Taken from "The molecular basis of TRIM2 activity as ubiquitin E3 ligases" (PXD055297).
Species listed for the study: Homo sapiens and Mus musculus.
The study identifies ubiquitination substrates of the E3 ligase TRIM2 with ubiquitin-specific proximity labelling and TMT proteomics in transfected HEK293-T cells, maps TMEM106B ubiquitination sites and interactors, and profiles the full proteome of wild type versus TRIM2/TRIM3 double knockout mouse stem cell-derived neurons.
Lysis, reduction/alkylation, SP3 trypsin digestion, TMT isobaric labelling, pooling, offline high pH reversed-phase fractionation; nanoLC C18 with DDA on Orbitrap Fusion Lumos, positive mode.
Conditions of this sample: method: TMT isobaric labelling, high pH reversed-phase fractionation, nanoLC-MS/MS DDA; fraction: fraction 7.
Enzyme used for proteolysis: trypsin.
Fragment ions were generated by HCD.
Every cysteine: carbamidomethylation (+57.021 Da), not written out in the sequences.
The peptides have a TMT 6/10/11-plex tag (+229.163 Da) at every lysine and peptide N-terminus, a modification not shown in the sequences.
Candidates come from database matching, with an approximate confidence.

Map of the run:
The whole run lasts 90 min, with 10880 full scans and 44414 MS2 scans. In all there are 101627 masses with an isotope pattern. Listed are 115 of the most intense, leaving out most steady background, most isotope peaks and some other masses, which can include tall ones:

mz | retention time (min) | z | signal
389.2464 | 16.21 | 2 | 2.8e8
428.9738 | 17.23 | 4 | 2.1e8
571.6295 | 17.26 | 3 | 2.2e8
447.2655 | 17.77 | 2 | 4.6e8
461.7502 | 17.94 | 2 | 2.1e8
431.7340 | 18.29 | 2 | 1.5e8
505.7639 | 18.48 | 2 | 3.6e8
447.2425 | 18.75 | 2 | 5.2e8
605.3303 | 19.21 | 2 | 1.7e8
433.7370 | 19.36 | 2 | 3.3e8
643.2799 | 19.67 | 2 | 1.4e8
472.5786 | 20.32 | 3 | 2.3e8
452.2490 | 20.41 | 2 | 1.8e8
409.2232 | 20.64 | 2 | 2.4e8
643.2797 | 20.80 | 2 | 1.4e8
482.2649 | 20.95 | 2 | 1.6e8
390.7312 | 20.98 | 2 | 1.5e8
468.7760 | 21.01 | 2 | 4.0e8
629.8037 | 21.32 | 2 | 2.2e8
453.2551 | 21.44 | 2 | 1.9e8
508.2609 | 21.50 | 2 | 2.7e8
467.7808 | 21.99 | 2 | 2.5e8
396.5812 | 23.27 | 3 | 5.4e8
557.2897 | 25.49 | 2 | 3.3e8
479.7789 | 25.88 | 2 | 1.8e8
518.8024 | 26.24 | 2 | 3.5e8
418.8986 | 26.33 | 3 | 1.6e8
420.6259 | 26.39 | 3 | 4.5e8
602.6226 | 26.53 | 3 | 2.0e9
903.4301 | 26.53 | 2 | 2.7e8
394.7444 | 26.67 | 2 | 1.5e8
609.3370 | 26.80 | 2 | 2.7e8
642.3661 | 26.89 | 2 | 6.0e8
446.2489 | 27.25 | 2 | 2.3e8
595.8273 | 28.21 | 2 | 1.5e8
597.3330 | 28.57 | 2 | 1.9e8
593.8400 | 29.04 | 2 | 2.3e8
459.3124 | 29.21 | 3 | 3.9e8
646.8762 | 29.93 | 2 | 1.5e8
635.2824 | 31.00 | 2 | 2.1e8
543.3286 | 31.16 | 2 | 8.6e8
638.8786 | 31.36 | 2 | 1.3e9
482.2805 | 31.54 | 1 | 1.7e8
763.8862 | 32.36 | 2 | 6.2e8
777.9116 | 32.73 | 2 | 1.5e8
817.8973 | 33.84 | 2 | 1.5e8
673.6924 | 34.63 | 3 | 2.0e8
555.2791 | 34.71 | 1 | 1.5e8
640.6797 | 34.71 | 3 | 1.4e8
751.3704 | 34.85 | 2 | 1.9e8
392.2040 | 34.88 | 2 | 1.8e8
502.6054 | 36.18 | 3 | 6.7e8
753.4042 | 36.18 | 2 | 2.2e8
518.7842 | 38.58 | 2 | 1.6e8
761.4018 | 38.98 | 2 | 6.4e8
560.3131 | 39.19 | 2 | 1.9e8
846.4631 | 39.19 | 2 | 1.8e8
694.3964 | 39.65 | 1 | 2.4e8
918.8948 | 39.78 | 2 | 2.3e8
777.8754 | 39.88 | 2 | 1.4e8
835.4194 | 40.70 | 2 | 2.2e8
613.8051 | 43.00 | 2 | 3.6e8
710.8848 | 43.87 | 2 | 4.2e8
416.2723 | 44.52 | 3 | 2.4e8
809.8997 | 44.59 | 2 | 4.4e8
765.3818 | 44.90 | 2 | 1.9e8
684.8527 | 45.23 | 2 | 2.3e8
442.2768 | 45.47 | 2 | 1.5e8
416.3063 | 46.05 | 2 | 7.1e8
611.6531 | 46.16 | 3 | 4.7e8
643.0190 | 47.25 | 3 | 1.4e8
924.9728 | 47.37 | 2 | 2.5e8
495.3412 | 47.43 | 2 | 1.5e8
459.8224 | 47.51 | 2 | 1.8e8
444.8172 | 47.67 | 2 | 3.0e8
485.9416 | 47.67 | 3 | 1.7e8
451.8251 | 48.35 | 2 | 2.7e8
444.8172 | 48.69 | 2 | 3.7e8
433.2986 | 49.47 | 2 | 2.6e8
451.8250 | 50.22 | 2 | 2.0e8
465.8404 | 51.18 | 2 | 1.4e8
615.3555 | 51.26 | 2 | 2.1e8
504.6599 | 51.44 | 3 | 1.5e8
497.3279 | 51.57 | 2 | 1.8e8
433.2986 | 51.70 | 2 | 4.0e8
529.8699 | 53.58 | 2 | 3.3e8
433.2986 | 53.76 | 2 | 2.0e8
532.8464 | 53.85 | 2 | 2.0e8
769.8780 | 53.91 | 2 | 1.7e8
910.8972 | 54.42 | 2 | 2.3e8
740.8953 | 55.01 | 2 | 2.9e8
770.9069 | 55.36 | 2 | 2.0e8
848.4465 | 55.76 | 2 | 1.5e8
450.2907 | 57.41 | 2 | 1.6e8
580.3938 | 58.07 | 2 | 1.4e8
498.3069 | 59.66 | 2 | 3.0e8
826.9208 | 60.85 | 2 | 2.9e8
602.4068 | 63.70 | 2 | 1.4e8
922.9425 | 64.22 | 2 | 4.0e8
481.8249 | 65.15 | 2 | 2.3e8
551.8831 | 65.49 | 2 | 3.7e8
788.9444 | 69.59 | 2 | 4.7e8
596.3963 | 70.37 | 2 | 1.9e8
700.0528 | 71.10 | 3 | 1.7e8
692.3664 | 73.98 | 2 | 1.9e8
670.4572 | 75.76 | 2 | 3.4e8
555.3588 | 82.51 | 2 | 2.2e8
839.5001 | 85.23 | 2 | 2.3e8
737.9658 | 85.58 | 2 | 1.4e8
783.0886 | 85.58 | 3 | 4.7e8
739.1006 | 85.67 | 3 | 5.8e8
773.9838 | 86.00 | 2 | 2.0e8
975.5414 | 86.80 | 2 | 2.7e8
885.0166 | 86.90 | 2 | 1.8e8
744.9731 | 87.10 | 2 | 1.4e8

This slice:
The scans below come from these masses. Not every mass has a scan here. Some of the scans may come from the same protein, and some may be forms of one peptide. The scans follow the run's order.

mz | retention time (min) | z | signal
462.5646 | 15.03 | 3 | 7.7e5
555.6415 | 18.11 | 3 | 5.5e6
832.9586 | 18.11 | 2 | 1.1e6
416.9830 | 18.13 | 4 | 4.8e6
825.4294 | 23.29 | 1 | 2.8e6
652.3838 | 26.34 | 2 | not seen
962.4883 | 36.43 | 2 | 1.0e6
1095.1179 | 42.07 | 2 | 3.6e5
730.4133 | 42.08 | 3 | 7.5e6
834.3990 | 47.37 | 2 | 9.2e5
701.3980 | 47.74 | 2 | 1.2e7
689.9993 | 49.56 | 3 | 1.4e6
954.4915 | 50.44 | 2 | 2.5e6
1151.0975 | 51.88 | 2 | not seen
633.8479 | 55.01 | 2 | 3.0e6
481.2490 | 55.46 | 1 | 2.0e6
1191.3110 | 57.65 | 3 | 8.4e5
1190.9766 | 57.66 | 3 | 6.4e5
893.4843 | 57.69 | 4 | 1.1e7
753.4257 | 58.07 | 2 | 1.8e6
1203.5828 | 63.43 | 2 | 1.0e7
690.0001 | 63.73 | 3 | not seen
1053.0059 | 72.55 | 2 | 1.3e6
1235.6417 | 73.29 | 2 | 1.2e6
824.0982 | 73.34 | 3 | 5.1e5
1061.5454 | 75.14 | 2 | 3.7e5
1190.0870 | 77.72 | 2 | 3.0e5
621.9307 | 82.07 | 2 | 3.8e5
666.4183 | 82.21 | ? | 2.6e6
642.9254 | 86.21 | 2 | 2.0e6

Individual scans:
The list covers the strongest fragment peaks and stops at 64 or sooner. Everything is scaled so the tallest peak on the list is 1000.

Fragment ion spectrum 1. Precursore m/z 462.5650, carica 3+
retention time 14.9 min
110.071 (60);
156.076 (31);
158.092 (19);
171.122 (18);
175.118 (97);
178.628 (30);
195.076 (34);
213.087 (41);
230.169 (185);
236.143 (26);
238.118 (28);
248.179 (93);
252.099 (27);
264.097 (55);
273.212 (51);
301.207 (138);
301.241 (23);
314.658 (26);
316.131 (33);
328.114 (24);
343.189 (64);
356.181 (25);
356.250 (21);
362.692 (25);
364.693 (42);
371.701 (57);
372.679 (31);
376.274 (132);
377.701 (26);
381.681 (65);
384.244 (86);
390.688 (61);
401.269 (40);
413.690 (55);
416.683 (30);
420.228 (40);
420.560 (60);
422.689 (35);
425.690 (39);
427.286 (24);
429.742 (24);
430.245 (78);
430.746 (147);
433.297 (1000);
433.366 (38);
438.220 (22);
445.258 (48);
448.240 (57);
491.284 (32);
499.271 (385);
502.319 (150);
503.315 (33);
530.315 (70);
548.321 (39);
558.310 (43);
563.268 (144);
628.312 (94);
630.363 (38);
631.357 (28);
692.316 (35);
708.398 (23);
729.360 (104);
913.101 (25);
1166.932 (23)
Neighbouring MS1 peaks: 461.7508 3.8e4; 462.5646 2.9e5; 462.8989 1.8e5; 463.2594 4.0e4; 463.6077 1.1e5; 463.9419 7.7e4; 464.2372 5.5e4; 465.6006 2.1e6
Leading candidate: AM(ox)DEM(ox)NGK, 0.99
Ions assigned: y1 at 376.27 | y2 at 433.30 | b1 at 301.21 | b2 at 448.24 | b3 at 563.27 | b4 at 692.32 | y3-NH3 at 530.32 | b2-CH4SO at 384.24 | b3-CH4SO at 499.27 | b4-CH4SO at 628.31 | a1 at 273.21 | cleaved tag at 230.17

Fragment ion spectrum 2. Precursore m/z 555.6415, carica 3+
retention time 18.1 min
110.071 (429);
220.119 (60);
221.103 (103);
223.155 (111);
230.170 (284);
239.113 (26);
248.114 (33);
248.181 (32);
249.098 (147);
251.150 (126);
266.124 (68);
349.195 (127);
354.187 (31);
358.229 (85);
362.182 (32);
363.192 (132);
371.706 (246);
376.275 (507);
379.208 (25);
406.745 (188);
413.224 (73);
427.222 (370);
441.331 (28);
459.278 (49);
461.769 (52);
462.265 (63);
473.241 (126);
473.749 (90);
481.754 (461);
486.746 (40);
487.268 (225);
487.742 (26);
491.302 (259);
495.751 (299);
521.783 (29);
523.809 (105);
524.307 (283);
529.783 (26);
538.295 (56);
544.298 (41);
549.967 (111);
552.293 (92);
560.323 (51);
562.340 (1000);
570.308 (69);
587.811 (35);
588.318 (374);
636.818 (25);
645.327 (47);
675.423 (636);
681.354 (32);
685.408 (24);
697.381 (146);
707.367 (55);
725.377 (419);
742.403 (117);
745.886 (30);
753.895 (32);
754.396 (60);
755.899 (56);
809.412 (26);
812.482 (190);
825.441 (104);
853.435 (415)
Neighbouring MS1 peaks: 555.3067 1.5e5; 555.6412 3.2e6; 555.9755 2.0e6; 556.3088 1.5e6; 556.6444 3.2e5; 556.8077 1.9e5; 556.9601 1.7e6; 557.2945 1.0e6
Leading candidate: QETHQHLADK, 0.99
Ions assigned: y1 at 376.28 | y2 at 491.30 | y3 at 562.34 | y4 at 675.42 | y5 at 812.48 | y5++ at 406.75 | b1 at 358.23 | b2 at 487.27 | b3 at 588.32 | b4 at 725.38 | b4++ at 363.19 | b5 at 853.44 | b5++ at 427.22 | b6++ at 495.75 | b7++ at 552.29 | b8++ at 587.81 | b9++ at 645.33 | y6-H2O++ at 461.77 | y6-NH3++ at 462.27 | b3-H2O at 570.31 | b4-H2O at 707.37 | b4-H2O++ at 354.19 | b6-H2O++ at 486.75 | b9-NH3++ at 636.82 | a2 at 459.28 | a3 at 560.32 | a4 at 697.38 | a5 at 825.44 | p-NH3+++ at 549.97 | internal TH-H2O at 221.10 | internal HL-CO at 223.16 | internal TH at 239.11 | internal HL at 251.15 | internal HQ at 266.12 | internal QHL at 379.21 | immonium H at 110.07 | cleaved tag at 230.17

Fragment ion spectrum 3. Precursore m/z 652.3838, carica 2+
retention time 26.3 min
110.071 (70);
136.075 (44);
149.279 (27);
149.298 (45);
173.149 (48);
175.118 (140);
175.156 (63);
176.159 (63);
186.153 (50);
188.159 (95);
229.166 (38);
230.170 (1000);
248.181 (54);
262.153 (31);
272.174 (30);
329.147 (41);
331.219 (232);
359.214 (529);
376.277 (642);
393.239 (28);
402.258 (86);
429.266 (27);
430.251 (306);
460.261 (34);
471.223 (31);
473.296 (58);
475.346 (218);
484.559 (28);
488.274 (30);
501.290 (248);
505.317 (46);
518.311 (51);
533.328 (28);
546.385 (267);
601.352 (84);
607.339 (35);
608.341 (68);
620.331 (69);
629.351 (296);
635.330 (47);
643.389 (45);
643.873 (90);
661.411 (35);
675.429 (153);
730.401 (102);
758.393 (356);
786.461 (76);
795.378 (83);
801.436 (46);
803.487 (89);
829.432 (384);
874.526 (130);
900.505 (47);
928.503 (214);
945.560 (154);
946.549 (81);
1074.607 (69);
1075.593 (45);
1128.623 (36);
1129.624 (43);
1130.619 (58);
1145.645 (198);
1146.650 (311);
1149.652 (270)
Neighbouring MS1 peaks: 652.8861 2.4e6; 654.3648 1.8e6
Leading candidate: EAAQEAVK, 0.99
Ions assigned: y1 at 376.28 | y2 at 475.35 | y3 at 546.39 | y4 at 675.43 | y5 at 803.49 | y6 at 874.53 | y7 at 945.56 | b1 at 359.21 | b2 at 430.25 | b3 at 501.29 | b4 at 629.35 | b5 at 758.39 | b6 at 829.43 | b7 at 928.50 | y5-NH3 at 786.46 | y5-H2O++ at 393.24 | a1 at 331.22 | a2 at 402.26 | a3 at 473.30 | a4 at 601.35 | a5 at 730.40 | a6 at 801.44 | a7 at 900.51 | p-H2O++ at 643.39 | p-NH3++ at 643.87 | internal AQE at 329.15 | cleaved tag at 230.17

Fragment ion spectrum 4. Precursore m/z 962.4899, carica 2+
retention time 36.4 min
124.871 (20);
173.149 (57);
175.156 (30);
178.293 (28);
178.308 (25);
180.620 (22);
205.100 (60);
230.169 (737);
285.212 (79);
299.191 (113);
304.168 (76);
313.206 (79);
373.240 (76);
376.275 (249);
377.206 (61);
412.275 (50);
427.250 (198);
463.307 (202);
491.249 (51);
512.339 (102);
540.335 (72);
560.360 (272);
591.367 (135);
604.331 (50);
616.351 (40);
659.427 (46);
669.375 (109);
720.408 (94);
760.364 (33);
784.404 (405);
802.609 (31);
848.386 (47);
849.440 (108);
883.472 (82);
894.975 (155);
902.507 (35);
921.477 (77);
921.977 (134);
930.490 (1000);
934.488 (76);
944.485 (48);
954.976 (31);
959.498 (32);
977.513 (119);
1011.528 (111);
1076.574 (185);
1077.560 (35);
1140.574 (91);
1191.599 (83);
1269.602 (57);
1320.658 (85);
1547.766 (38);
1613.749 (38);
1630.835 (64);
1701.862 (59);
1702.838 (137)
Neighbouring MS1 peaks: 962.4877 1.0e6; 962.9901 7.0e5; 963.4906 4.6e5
Leading candidate: M(ox)NIEDVQEEQSK, 0.99
Ions assigned: y1 at 376.28 | y2 at 463.31 | y3 at 591.37 | y4 at 720.41 | y5 at 849.44 | y6 at 977.51 | y7 at 1076.57 | y8 at 1191.60 | y9 at 1320.66 | y11 at 1547.77 | b1 at 377.21 | b2 at 491.25 | b3 at 604.33 | b5 at 848.39 | y6-H2O at 959.50 | b2-CH4SO at 427.25 | b3-CH4SO at 540.34 | b4-CH4SO at 669.38 | b5-CH4SO at 784.40 | b6-CH4SO at 883.47 | b7-CH4SO at 1011.53 | b8-CH4SO at 1140.57 | p-CH4SO++ at 930.49 | cleaved tag at 230.17

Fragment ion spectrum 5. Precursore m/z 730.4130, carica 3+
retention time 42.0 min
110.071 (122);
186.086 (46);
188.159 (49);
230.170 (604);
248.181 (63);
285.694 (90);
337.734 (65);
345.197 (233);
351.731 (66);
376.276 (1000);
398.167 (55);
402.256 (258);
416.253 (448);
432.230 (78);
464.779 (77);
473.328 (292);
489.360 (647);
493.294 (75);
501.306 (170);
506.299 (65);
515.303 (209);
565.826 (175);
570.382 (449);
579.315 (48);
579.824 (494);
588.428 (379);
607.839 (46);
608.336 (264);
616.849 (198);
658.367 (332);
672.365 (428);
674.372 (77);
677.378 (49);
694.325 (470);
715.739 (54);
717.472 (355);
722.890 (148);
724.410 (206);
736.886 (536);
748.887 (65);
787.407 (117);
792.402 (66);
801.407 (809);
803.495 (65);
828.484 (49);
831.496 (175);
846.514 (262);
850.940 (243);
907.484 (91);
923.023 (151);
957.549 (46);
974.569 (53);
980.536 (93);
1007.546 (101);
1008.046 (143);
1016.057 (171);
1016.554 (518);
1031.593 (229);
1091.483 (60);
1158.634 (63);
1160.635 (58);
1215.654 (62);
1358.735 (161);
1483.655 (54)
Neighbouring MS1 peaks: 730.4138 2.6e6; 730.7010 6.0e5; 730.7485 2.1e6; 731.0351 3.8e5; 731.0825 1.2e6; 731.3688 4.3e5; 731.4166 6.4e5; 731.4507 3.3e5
Leading candidate: DKEPTEGQEEVLK, 0.99
Ions assigned: y1 at 376.28 | y2 at 489.36 | y3 at 588.43 | y4 at 717.47 | y5 at 846.51 | y6 at 974.57 | y7 at 1031.59 | y8 at 1160.64 | y10 at 1358.74 | y12++ at 923.02 | b1 at 345.20 | b2++ at 351.73 | b3 at 831.50 | b3++ at 416.25 | b4++ at 464.78 | b5++ at 515.30 | b6 at 1158.63 | b6++ at 579.82 | b7 at 1215.65 | b7++ at 608.34 | b8++ at 672.37 | b9++ at 736.89 | b10++ at 801.41 | b11++ at 850.94 | b12++ at 907.48 | y6-NH3 at 957.55 | b5-H2O++ at 506.30 | b10-H2O++ at 792.40 | p-H2O+++ at 724.41 | internal GQ at 186.09 | cleaved tag at 230.17
Likely interfering peptide: SDFDPGQDTYQHPPK, charge 3, m/z 730.70; its peaks: b2 at 432.23 | y2 at 473.33 | y3 at 570.38 | b4 at 694.33 | b8 at 1091.48 | b11 at 1483.66

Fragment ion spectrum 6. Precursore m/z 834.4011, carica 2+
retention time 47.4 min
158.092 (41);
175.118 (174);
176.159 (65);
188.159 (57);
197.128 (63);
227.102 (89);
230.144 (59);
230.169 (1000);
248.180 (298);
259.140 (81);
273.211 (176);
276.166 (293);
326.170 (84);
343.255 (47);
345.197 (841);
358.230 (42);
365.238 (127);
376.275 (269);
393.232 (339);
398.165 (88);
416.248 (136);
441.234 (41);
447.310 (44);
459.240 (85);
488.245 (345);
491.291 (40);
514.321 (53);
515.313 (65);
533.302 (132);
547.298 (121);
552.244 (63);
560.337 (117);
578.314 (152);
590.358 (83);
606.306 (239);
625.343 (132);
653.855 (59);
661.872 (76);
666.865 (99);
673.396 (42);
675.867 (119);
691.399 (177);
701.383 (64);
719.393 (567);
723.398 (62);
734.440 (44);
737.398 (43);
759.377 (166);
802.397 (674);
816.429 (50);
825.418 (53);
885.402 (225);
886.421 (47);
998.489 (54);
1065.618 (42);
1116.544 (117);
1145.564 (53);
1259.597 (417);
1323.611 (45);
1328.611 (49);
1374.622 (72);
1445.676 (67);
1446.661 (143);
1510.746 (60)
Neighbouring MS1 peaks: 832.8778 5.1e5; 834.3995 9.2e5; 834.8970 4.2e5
Leading candidate: N(deam)NFLPNADM(ox)ETR, 0.99
Ions assigned: y1 at 175.12 | y2 at 276.17 | y4 at 552.24 | y11 at 1323.61 | b1 at 345.20 | b2 at 459.24 | b3 at 606.31 | b4 at 719.39 | b8 at 1116.54 | y1-NH3 at 158.09 | y2-NH3 at 259.14 | y4-CH4SO at 488.25 | y8-CH4SO at 885.40 | y9-CH4SO at 998.49 | y10-CH4SO at 1145.56 | y11-CH4SO at 1259.60 | b2-H2O at 441.23 | b4-H2O at 701.38 | b10-H2O at 1374.62 | a3 at 578.31 | a4 at 691.40 | p-CH4SO++ at 802.40 | internal PNAD at 398.17 | cleaved tag at 230.17

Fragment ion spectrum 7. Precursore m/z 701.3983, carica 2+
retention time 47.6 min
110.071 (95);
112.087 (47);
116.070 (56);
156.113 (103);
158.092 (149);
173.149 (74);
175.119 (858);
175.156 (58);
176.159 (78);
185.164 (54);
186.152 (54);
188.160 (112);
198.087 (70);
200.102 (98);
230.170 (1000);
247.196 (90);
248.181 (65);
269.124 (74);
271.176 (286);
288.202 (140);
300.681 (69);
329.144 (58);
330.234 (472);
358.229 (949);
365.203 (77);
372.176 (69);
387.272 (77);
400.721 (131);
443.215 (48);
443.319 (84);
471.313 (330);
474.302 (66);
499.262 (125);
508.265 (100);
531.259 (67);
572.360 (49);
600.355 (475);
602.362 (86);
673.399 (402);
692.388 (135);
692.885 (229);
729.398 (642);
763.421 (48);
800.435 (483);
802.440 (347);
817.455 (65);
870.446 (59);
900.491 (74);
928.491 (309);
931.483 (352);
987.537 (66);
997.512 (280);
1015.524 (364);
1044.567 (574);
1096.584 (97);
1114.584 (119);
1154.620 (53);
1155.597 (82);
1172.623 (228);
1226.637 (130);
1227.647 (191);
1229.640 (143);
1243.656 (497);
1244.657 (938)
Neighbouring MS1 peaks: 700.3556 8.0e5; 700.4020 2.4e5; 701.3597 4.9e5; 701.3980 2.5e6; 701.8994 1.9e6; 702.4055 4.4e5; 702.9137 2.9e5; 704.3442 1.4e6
Leading candidate: QIEEAQSVLR, 0.99
Ions assigned: y1 at 175.12 | y2 at 288.20 | y3 at 387.27 | y4 at 474.30 | y5 at 602.36 | y6 at 673.40 | y7 at 802.44 | y8 at 931.48 | y9 at 1044.57 | b1 at 358.23 | b2 at 471.31 | b3 at 600.36 | b4 at 729.40 | b5 at 800.44 | b6 at 928.49 | b7 at 1015.52 | b8 at 1114.58 | y1-NH3 at 158.09 | y2-NH3 at 271.18 | b7-H2O at 997.51 | b8-H2O at 1096.58 | a1 at 330.23 | a2 at 443.32 | a3 at 572.36 | p-H2O++ at 692.39 | p-NH3++ at 692.89 | internal AQ at 200.10 | internal EAQ at 329.14 | internal IEE at 372.18 | internal IEEA at 443.22 | immonium R-NH3 at 112.09 | cleaved tag at 230.17

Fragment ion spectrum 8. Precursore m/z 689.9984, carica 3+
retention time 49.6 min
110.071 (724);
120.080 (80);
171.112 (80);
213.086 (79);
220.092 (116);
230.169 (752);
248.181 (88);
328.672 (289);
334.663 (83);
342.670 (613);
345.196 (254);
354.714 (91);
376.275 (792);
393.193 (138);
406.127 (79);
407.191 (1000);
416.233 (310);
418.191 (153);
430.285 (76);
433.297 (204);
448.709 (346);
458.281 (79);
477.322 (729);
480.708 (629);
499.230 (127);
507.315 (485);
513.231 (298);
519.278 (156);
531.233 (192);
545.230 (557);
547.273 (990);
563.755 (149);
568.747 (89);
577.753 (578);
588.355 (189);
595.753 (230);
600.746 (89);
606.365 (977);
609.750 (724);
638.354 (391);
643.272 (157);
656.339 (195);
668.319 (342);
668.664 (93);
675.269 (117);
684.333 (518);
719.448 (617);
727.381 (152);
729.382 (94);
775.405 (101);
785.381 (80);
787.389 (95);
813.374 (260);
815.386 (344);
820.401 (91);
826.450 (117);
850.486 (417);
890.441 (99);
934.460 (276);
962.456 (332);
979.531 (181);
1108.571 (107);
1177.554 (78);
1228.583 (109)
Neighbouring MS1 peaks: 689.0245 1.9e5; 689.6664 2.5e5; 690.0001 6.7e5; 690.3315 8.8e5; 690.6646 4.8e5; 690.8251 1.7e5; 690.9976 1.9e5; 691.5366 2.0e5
Leading candidate: DAMHEM(ox)EEMIETK, 0.99
Ions assigned: y1 at 376.28 | y2 at 477.32 | y3 at 606.37 | y4 at 719.45 | y5 at 850.49 | y6 at 979.53 | y7 at 1108.57 | b1 at 345.20 | b2 at 416.23 | b3 at 547.27 | b4 at 684.33 | b4++ at 342.67 | b5 at 813.37 | b5++ at 407.19 | b6++ at 480.71 | b7++ at 545.23 | b8++ at 609.75 | b9++ at 675.27 | y3-H2O at 588.36 | b8-H2O++ at 600.75 | a3 at 519.28 | a4 at 656.34 | a5 at 785.38 | p-CH4SO+++ at 668.66 | internal EM(ox)E at 406.13 | immonium H at 110.07 | cleaved tag at 230.17

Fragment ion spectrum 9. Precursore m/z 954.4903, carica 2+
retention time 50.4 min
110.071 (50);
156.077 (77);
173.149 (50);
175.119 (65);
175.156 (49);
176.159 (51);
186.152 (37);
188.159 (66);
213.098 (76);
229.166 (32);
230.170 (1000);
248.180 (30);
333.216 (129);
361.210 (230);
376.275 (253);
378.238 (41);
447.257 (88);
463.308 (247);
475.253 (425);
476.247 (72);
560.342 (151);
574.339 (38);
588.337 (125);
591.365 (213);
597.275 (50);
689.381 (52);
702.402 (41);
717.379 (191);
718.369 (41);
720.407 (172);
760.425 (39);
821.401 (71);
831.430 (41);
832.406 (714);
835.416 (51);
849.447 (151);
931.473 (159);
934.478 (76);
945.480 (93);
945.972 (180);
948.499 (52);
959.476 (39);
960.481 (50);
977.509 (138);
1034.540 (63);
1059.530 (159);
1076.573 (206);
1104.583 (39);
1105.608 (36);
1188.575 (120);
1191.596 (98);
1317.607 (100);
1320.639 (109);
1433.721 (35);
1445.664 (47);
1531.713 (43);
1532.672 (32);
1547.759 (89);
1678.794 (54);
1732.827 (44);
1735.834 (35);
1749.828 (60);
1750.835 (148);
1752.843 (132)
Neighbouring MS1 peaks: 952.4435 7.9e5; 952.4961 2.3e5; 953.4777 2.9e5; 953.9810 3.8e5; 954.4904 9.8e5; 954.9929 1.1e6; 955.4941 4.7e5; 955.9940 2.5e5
Compared with scan 4, the neutral mass is about 16.00 Da lighter. Shared peaks include scan 4's y3, y4, y5, y6, y7, y8, y9 and y11. Moved by the same mass: that scan's b1 to 361.21, b2 to 475.25, b3 to 588.34, b5 to 832.41.
Leading candidate: MNIEDVQEEQSK, 0.99
Ions assigned: y1 at 376.28 | y2 at 463.31 | y3 at 591.37 | y4 at 720.41 | y5 at 849.45 | y6 at 977.51 | y7 at 1076.57 | y8 at 1191.60 | y9 at 1320.64 | y10 at 1433.72 | y11 at 1547.76 | b1 at 361.21 | b2 at 475.25 | b3 at 588.34 | b4 at 717.38 | b5 at 832.41 | b6 at 931.47 | b7 at 1059.53 | b8 at 1188.58 | b9 at 1317.61 | b10 at 1445.66 | y3-NH3 at 574.34 | y4-H2O at 702.40 | y5-H2O at 831.43 | y6-NH3 at 960.48 | a1 at 333.22 | a2 at 447.26 | a3 at 560.34 | a4 at 689.38 | p-H2O++ at 945.48 | p-NH3++ at 945.97 | cleaved tag at 230.17

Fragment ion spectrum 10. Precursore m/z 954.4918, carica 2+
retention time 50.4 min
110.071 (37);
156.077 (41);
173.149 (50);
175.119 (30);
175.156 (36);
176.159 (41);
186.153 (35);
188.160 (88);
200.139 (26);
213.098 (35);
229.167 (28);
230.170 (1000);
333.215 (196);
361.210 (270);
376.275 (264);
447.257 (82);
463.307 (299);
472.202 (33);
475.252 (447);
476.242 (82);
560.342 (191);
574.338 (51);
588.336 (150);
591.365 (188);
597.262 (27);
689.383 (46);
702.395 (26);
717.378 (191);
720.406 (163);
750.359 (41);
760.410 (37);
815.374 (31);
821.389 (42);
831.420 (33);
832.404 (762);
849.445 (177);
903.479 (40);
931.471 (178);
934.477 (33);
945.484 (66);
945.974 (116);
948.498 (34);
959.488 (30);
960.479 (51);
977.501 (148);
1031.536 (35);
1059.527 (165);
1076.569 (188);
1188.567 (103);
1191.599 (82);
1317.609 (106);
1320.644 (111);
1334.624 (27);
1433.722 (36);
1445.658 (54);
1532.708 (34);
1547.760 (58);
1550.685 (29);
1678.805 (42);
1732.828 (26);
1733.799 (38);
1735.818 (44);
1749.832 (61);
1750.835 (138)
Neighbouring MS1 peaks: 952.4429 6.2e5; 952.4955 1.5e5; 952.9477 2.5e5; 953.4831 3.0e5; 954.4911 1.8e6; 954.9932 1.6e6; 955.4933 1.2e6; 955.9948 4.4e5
Same precursor as scan 9 and at about the same time. The peaks in common include scan 9's y4, y5, y6, y7, y8, y9, y10 and y11.
Leading candidate: MNIEDVQEEQSK, 0.99
Ions assigned: y1 at 376.28 | y2 at 463.31 | y3 at 591.37 | y4 at 720.41 | y5 at 849.45 | y6 at 977.50 | y7 at 1076.57 | y8 at 1191.60 | y9 at 1320.64 | y10 at 1433.72 | y11 at 1547.76 | b1 at 361.21 | b2 at 475.25 | b3 at 588.34 | b4 at 717.38 | b5 at 832.40 | b6 at 931.47 | b7 at 1059.53 | b8 at 1188.57 | b9 at 1317.61 | b10 at 1445.66 | b11 at 1532.71 | y3-NH3 at 574.34 | y4-H2O at 702.40 | y6-H2O at 959.49 | y6-NH3 at 960.48 | b5-NH3 at 815.37 | a1 at 333.22 | a2 at 447.26 | a3 at 560.34 | a4 at 689.38 | a6 at 903.48 | a7 at 1031.54 | p-H2O++ at 945.48 | p-NH3++ at 945.97 | internal NIED at 472.20 | cleaved tag at 230.17

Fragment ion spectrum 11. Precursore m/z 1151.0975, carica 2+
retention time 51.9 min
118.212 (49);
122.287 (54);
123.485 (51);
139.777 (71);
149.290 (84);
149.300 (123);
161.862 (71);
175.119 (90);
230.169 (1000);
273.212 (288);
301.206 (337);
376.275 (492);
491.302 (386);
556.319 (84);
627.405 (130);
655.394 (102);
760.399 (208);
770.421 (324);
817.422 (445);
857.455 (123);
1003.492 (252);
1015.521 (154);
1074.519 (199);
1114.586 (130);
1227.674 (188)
Leading candidate: APTGVDSTGVIAGEGPGDDK, 0.99
Ions assigned: y1 at 376.28 | y2 at 491.30 | y5 at 760.40 | y6 at 817.42 | y8 at 1003.49 | y9 at 1074.52 | b1 at 301.21 | b4 at 556.32 | b5 at 655.39 | b6 at 770.42 | b7 at 857.46 | b9 at 1015.52 | b10 at 1114.59 | b11 at 1227.67 | a1 at 273.21 | cleaved tag at 230.17

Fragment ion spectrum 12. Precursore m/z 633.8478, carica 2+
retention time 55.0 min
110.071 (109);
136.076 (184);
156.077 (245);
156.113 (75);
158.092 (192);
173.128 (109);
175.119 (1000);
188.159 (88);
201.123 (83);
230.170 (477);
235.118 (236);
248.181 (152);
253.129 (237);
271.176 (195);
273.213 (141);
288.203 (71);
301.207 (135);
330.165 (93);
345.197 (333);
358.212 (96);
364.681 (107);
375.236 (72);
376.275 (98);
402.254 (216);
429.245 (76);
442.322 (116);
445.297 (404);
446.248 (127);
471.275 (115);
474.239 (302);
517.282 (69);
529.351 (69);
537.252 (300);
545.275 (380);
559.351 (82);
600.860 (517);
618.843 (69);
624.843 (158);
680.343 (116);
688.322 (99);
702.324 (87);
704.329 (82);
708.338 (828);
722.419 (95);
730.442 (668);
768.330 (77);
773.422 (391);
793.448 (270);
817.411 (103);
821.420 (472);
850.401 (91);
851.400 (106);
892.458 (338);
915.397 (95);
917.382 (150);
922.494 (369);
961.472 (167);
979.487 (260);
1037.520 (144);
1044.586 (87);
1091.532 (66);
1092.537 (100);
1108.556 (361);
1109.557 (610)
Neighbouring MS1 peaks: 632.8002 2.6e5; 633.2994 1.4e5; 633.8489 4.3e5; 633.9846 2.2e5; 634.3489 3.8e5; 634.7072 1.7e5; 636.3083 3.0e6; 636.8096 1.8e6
Leading candidate: DEAYLASLR, 0.99
Ions assigned: y1 at 175.12 | y2 at 288.20 | y3 at 375.24 | y5 at 559.35 | y6 at 722.42 | y7 at 793.45 | y8 at 922.49 | b1 at 345.20 | b2 at 474.24 | b3 at 545.28 | b4 at 708.34 | b5 at 821.42 | b6 at 892.46 | b7 at 979.49 | y1-NH3 at 158.09 | y2-NH3 at 271.18 | y3-NH3 at 358.21 | y4-NH3 at 429.25 | b7-H2O at 961.47 | a2 at 446.25 | a3 at 517.28 | a4 at 680.34 | p-H2O++ at 624.84 | internal SL-CO at 173.13 | internal SL at 201.12 | immonium Y at 136.08 | cleaved tag at 230.17

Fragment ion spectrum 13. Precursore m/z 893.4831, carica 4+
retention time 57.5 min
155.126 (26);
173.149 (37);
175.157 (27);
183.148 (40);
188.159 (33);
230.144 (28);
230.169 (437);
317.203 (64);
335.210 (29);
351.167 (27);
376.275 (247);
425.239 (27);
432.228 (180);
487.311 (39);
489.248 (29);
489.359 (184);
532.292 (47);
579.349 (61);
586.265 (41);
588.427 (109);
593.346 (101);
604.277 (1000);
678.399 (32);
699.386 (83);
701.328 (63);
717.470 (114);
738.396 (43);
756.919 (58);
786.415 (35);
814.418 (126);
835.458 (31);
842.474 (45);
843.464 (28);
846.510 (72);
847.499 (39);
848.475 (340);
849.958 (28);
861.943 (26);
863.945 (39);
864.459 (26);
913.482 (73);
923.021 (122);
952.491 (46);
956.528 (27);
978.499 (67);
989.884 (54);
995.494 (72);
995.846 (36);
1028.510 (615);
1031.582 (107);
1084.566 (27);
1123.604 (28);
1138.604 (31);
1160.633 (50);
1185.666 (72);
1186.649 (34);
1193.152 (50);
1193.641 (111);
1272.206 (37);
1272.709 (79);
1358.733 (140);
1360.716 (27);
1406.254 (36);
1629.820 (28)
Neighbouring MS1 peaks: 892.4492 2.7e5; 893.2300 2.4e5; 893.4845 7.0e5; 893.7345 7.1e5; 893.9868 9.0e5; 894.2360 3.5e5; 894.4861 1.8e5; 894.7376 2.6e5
Against scan 5, this peptide measures about 1381.69 Da heavier. Recurring here: scan 5's y2, y3, y4, y5, y7, y8, y10 and y12++.
Leading candidate: SDGDPIVDPEKDKEPTEGQEEVLK, 0.99
Ions assigned: y1 at 376.28 | y2 at 489.36 | y3 at 588.43 | y4 at 717.47 | y5 at 846.51 | y7 at 1031.58 | y8 at 1160.63 | y10 at 1358.73 | y12++ at 923.02 | y16++ at 1272.21 | y16+++ at 848.48 | y20+++ at 989.88 | b1 at 317.20 | b2 at 432.23 | b3 at 489.25 | b4 at 604.28 | b5 at 701.33 | b6 at 814.42 | b7 at 913.48 | b8 at 1028.51 | b12++ at 863.95 | b14+++ at 738.40 | b4-H2O at 586.27 | a6 at 786.42 | internal DPIV at 425.24 | internal DPEK at 699.39 | cleaved tag at 230.17 | y16++ 13C at 1272.71

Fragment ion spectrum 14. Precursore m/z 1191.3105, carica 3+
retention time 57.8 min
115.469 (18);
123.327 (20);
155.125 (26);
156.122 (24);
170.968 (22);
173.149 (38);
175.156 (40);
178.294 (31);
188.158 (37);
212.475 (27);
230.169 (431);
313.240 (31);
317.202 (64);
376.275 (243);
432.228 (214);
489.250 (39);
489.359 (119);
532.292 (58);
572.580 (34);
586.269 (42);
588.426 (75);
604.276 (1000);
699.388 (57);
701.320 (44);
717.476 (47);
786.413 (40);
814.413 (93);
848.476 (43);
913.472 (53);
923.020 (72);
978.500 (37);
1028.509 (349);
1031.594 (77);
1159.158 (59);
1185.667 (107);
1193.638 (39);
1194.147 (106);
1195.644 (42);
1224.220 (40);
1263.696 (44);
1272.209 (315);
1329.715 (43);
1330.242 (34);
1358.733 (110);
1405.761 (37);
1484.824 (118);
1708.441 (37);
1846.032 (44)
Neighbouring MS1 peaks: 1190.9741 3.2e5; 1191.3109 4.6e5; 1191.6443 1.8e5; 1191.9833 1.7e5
Leading candidate: SDGDPIVDPEKDKEPTEGQEEVLK isolated at M+1, 0.99
Ions assigned: y1 at 376.28 | y2 at 489.36 | y3 at 588.43 | y4 at 717.48 | y7 at 1031.59 | y10 at 1358.73 | y12++ at 923.02 | y14++ at 1159.16 | y16++ at 1272.21 | y17++ at 1329.72 | b1 at 317.20 | b2 at 432.23 | b3 at 489.25 | b4 at 604.28 | b6 at 814.41 | b8 at 1028.51 | y16-NH3++ at 1263.70 | b4-H2O at 586.27 | a6 at 786.41 | internal DPEK at 699.39 | cleaved tag at 230.17

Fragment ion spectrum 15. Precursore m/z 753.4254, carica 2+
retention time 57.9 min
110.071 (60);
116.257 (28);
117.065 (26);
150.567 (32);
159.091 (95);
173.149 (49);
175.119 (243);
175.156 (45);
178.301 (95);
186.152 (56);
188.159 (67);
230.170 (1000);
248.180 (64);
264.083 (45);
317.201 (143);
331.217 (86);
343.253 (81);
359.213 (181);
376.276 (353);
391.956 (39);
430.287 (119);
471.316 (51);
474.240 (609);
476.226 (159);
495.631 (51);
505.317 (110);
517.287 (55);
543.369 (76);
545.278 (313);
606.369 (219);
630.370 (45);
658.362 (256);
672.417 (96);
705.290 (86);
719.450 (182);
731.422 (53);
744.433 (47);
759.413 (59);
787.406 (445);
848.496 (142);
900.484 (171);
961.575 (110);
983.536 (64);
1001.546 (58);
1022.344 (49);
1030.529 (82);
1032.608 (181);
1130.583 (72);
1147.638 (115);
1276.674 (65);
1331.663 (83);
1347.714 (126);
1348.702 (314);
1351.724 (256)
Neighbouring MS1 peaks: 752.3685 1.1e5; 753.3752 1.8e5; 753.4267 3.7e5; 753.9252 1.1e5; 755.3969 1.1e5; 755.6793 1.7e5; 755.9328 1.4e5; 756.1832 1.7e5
Leading candidate: EDALELTEK, 0.99
Ions assigned: y1 at 376.28 | y2 at 505.32 | y3 at 606.37 | y4 at 719.45 | y5 at 848.50 | y6 at 961.58 | y7 at 1032.61 | y8 at 1147.64 | b1 at 359.21 | b2 at 474.24 | b3 at 545.28 | b4 at 658.36 | b5 at 787.41 | b6 at 900.48 | b7 at 1001.55 | b8 at 1130.58 | b7-H2O at 983.54 | a1 at 331.22 | a3 at 517.29 | a4 at 630.37 | a5 at 759.41 | p-H2O++ at 744.43 | cleaved tag at 230.17

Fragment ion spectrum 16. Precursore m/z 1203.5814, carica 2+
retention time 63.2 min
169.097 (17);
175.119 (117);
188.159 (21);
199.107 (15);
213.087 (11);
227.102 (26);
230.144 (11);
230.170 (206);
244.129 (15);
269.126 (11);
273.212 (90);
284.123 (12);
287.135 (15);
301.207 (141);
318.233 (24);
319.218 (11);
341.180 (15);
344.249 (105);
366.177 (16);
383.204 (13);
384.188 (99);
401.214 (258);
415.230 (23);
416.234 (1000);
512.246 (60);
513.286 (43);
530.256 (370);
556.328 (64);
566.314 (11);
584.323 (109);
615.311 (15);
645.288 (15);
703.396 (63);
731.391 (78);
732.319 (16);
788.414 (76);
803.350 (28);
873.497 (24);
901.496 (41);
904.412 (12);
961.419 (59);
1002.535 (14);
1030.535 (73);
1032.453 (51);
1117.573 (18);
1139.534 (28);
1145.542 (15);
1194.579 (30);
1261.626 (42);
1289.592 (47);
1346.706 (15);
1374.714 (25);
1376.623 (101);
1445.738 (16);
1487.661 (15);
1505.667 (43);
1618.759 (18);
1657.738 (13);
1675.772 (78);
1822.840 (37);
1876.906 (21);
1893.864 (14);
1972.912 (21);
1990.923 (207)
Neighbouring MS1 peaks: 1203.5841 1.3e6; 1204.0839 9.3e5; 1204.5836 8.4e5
Leading candidate: ADPAFGLESSGIAGTASDEPER, 0.99
Ions assigned: y1 at 175.12 | y3 at 401.21 | y4 at 530.26 | y5 at 645.29 | y6 at 732.32 | y7 at 803.35 | y9 at 961.42 | y10 at 1032.45 | y11 at 1145.54 | y13 at 1289.59 | y14 at 1376.62 | y15 at 1505.67 | y16 at 1618.76 | y17 at 1675.77 | y18 at 1822.84 | y19 at 1893.86 | y20 at 1990.92 | b1 at 301.21 | b2 at 416.23 | b3 at 513.29 | b4 at 584.32 | b5 at 731.39 | b6 at 788.41 | b7 at 901.50 | b8 at 1030.54 | b9 at 1117.57 | b11 at 1261.63 | b12 at 1374.71 | b13 at 1445.74 | b18 at 1876.91 | y2-NH3 at 287.14 | y3-H2O at 383.20 | y3-NH3 at 384.19 | y4-H2O at 512.25 | y15-H2O at 1487.66 | y20-H2O at 1972.91 | b4-H2O at 566.31 | a1 at 273.21 | a4 at 556.33 | a5 at 703.40 | a7 at 873.50 | a12 at 1346.71 | p-H2O++ at 1194.58 | internal PA at 169.10 | internal EP-CO at 199.11 | internal DP at 213.09 | internal EP at 227.10 | internal DPA at 284.12 | internal PAFGLE at 615.31 | cleaved tag at 230.17

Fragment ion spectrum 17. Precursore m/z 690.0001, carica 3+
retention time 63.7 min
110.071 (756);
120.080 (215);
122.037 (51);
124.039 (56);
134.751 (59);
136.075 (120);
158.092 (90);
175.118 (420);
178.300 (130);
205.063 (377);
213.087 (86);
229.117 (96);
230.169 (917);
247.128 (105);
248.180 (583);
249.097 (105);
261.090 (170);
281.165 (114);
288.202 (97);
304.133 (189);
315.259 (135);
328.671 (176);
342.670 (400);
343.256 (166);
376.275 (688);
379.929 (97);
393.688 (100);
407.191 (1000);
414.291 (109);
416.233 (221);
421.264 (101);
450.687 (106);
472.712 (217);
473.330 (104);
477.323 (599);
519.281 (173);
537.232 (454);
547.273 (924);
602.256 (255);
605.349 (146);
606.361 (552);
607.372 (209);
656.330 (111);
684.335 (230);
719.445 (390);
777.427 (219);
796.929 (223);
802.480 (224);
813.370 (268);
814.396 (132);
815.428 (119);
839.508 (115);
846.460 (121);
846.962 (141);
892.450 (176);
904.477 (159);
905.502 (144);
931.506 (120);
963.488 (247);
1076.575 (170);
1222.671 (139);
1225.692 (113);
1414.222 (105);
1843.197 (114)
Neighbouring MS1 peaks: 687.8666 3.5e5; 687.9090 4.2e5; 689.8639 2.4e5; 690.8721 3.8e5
Same precursor as scan 8, but 14 min later. A modification may sit on another residue here, which would move the fragments between the two sites. Shared peaks include that scan's b4, b4++, b5, b5++, y1, y2, y3 and y4.
Leading candidate: DAMHEMEEM(ox)IETK, 0.99
Ions assigned: y1 at 376.28 | y2 at 477.32 | y3 at 606.36 | y4 at 719.45 | b2 at 416.23 | b3 at 547.27 | b4 at 684.34 | b4++ at 342.67 | b5 at 813.37 | b5++ at 407.19 | b6++ at 472.71 | b7++ at 537.23 | y5-CH4SO at 802.48 | a3 at 519.28 | internal EM at 261.09 | immonium H at 110.07 | cleaved tag at 230.17

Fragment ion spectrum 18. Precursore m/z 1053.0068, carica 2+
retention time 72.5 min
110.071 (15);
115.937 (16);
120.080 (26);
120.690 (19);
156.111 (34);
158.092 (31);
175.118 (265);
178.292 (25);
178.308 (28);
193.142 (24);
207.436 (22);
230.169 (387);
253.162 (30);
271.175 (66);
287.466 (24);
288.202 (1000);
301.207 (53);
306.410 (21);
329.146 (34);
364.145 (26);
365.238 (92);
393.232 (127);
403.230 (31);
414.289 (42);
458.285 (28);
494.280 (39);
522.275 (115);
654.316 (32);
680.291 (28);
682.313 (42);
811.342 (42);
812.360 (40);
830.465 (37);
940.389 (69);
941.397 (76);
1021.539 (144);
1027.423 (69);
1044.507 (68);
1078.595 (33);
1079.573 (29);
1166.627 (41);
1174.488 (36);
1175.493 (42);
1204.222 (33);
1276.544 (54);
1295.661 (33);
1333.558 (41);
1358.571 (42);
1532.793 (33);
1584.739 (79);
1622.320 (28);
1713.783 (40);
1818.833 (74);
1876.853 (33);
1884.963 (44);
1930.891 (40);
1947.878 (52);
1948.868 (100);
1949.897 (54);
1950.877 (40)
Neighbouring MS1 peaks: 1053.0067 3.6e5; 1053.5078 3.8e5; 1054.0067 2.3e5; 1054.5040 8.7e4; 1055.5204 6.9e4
Leading candidate: YECEESFTTLNVDIR, 0.99
Ions assigned: y1 at 175.12 | y2 at 288.20 | y3 at 403.23 | y7 at 830.47 | y9 at 1078.60 | b1 at 393.23 | b2 at 522.28 | b4 at 811.34 | b5 at 940.39 | b6 at 1027.42 | b7 at 1174.49 | b14 at 1930.89 | y1-NH3 at 158.09 | y2-NH3 at 271.18 | b9-H2O at 1358.57 | a1 at 365.24 | a2 at 494.28 | a3 at 654.32 | internal NVD at 329.15 | immonium F at 120.08 | cleaved tag at 230.17 | b5 13C at 941.40 | b7 13C at 1175.49

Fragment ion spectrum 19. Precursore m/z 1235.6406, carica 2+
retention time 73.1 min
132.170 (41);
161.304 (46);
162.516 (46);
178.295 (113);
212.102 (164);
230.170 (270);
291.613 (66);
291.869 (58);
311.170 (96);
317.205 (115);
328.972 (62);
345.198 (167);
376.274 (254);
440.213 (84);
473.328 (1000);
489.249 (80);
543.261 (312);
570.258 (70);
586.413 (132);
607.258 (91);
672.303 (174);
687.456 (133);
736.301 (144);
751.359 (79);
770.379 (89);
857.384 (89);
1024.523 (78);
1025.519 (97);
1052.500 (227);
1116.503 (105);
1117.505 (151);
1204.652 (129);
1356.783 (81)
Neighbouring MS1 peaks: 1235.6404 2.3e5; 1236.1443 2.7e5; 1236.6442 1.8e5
Leading candidate: DM(ox)DEPSPVPNVEEVTLPK, 0.90
Ions assigned: y1 at 376.27 | y2 at 473.33 | y3 at 586.41 | y4 at 687.46 | b1 at 345.20 | b3 at 607.26 | b4 at 736.30 | b8 at 1116.50 | b3-CH4SO at 543.26 | b4-CH4SO at 672.30 | b8-CH4SO at 1052.50 | a1 at 317.21 | internal PN at 212.10 | internal VPN at 311.17 | internal PNVE at 440.21 | cleaved tag at 230.17

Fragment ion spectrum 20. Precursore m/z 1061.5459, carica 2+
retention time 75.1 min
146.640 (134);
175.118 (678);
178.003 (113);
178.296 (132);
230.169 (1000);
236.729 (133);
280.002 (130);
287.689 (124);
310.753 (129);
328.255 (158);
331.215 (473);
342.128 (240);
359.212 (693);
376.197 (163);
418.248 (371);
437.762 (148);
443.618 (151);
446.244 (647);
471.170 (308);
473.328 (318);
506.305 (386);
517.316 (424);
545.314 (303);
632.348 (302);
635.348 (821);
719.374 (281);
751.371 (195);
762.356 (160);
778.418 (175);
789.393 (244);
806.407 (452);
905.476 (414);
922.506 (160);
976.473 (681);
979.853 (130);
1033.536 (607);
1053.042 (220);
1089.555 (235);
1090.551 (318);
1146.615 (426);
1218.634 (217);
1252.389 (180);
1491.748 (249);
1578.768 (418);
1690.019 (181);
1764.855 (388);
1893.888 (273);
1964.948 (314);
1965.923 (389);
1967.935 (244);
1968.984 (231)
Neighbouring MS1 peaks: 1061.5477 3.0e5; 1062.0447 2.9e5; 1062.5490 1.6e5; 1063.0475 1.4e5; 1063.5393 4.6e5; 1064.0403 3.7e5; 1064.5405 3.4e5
Leading candidate: ESVSSSVQLPEDELFAR, 0.99
Ions assigned: y1 at 175.12 | y4 at 506.31 | y5 at 635.35 | y8 at 976.47 | y9 at 1089.56 | y14++ at 789.39 | b1 at 359.21 | b2 at 446.24 | b3 at 545.31 | b4 at 632.35 | b5 at 719.37 | b6 at 806.41 | b7 at 905.48 | b8 at 1033.54 | b9 at 1146.62 | y3-NH3 at 376.20 | a1 at 331.22 | a2 at 418.25 | a3 at 517.32 | a6 at 778.42 | p-NH3++ at 1053.04 | internal PED at 342.13 | internal PEDE at 471.17 | cleaved tag at 230.17 | y9 13C at 1090.55

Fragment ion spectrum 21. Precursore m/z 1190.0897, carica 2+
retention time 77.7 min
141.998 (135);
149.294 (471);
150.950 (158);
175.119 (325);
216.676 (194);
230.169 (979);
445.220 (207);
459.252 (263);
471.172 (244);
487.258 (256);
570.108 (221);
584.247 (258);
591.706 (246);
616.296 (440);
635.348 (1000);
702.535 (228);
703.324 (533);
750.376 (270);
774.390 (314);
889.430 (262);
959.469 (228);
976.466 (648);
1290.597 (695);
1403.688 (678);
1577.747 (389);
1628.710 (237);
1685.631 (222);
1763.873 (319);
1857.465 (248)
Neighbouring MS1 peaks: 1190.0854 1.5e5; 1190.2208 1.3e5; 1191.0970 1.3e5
Compared with scan 20, this peptide measures about 257.09 Da heavier. The peaks in common include scan 20's y1 and y5. Shifted by that mass: that scan's b1 to 616.30 (b3 here), b2 to 703.32 (b4 here), b4 to 889.43 (b6 here), b5 to 976.47 (b7 here), b8 to 1290.60 (b10 here).
Leading candidate: PCESVSSSVQLPEDELFAR, 0.99
Ions assigned: y1 at 175.12 | y5 at 635.35 | y6 at 750.38 | y16 at 1763.87 | b2 at 487.26 | b3 at 616.30 | b4 at 703.32 | b6 at 889.43 | b7 at 976.47 | b10 at 1290.60 | b11 at 1403.69 | a2 at 459.25 | internal PEDE at 471.17 | cleaved tag at 230.17

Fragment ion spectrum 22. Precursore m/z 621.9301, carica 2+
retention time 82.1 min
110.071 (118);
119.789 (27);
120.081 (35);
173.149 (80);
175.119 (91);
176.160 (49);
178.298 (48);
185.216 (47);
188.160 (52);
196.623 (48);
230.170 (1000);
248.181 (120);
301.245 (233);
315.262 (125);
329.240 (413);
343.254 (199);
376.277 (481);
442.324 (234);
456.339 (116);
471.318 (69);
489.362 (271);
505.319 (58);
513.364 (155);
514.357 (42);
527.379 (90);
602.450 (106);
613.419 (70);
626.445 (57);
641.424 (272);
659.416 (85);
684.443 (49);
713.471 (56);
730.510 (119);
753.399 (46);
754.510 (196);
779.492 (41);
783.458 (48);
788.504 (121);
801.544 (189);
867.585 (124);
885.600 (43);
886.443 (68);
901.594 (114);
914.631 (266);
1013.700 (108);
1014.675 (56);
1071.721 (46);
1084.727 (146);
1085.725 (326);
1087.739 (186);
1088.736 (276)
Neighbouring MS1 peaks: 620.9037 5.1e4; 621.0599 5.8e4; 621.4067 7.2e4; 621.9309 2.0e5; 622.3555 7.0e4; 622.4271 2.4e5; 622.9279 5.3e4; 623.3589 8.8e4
Leading candidate: VLAIQLK, 0.85
Ions assigned: y1 at 376.28 | y2 at 489.36 | y4 at 730.51 | y5 at 801.54 | y6 at 914.63 | b1 at 329.24 | b2 at 442.32 | b3 at 513.36 | b4 at 626.45 | b5 at 754.51 | b6 at 867.59 | y4-NH3 at 713.47 | a1 at 301.25 | p-NH3++ at 613.42 | cleaved tag at 230.17

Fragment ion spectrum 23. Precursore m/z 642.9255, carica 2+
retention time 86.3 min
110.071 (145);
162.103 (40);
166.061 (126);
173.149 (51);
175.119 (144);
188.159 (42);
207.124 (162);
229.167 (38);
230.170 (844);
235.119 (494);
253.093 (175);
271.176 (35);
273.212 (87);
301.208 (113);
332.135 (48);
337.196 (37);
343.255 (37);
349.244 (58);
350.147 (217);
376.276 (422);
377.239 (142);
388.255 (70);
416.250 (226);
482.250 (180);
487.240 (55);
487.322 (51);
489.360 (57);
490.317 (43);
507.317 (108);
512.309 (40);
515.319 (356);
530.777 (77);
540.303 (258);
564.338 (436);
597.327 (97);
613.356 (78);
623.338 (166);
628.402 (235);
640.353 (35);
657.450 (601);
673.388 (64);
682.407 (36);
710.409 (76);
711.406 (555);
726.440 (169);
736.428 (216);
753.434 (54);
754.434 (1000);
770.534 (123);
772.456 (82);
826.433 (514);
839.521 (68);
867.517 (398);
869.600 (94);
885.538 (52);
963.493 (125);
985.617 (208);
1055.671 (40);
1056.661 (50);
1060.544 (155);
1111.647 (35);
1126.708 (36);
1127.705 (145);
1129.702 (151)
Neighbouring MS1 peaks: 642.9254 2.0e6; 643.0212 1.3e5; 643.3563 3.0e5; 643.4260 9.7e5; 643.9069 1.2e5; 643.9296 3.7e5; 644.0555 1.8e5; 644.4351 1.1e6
Leading candidate: WVIPALK, 0.95
Ions assigned: y1 at 376.28 | y2 at 489.36 | y4 at 657.45 | y5 at 770.53 | y6 at 869.60 | b1 at 416.25 | b2 at 515.32 | b3 at 628.40 | a1 at 388.26 | a2 at 487.32 | cleaved tag at 230.17

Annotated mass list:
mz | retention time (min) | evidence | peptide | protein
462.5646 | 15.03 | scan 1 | AM(ox)DEM(ox)NGK | HNRNPR
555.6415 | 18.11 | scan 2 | QETHQHLADK | Mrps5
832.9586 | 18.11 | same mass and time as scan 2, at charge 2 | QETHQHLADK | Mrps5
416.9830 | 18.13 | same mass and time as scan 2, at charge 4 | QETHQHLADK | Mrps5
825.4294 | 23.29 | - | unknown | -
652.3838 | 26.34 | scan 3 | EAAQEAVK | HNRNPR (or a close relative)
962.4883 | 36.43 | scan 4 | M(ox)NIEDVQEEQSK | Nop14
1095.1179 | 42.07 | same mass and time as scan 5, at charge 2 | DKEPTEGQEEVLK | Smarcc2
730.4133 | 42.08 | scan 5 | DKEPTEGQEEVLK | Smarcc2
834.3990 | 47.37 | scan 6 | N(deam)NFLPNADM(ox)ETR | Usp9x
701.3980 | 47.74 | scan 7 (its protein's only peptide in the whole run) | QIEEAQSVLR | Slc22a17 (rests on one peptide)
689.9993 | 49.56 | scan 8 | DAMHEM(ox)EEMIETK | Nop14
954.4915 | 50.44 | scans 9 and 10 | MNIEDVQEEQSK | Nop14
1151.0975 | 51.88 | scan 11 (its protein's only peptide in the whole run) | APTGVDSTGVIAGEGPGDDK | Phlpp1 (rests on one peptide)
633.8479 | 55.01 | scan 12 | DEAYLASLR | Faf2
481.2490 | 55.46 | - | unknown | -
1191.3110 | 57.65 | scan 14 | SDGDPIVDPEKDKEPTEGQEEVLK isolated at M+1 | Smarcc2
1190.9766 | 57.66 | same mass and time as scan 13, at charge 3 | SDGDPIVDPEKDKEPTEGQEEVLK | Smarcc2
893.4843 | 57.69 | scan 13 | SDGDPIVDPEKDKEPTEGQEEVLK | Smarcc2
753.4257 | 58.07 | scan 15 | EDALELTEK | Nop14
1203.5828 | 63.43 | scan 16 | ADPAFGLESSGIAGTASDEPER | Smarcc2
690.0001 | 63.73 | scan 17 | DAMHEMEEM(ox)IETK | Nop14
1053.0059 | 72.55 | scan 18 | YECEESFTTLNVDIR | Usp9x (or a close relative)
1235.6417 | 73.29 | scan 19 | DM(ox)DEPSPVPNVEEVTLPK | Smarcc2
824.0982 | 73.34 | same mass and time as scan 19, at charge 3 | DM(ox)DEPSPVPNVEEVTLPK | Smarcc2
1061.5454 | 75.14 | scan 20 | ESVSSSVQLPEDELFAR | Usp9x
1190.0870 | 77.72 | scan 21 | PCESVSSSVQLPEDELFAR | Usp9x
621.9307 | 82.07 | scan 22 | VLAIQLK | Usp9x (or a close relative)
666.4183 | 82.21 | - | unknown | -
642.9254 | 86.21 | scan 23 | WVIPALK | Usp9x (or a close relative)

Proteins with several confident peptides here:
- Scans 1 and 3: 2 peptides of Heterogeneous nuclear ribonucleoprotein R (HNRNPR, O43390, Homo sapiens). These scans cover residues 217-224 and 390-397 of its 633 residues. 1 of the peptides could also come from a close relative.
- Scans 4, 8, 9, 10, 15 and 17: 3 peptides of Nucleolar protein 14 (Nop14, Q8R3N1). These scans cover residues 210-218, 336-347 and 526-538 of its 860 residues.
- Scans 5, 13, 14, 16 and 19: 4 peptides of SWI/SNF complex subunit SMARCC2 (Smarcc2, Q6PDG5). These scans cover residues 342-359, 729-750 and 813-836 of its 1213 residues.
- Scans 6, 18, 20, 21, 22 and 23: 6 peptides of Ubiquitin carboxyl-terminal hydrolase 9X (Usp9x, P70398). These scans cover residues 192-210, 565-571, 1133-1144, 1731-1745 and 1792-1798 of its 2559 residues. 3 of the peptides could also come from a close relative.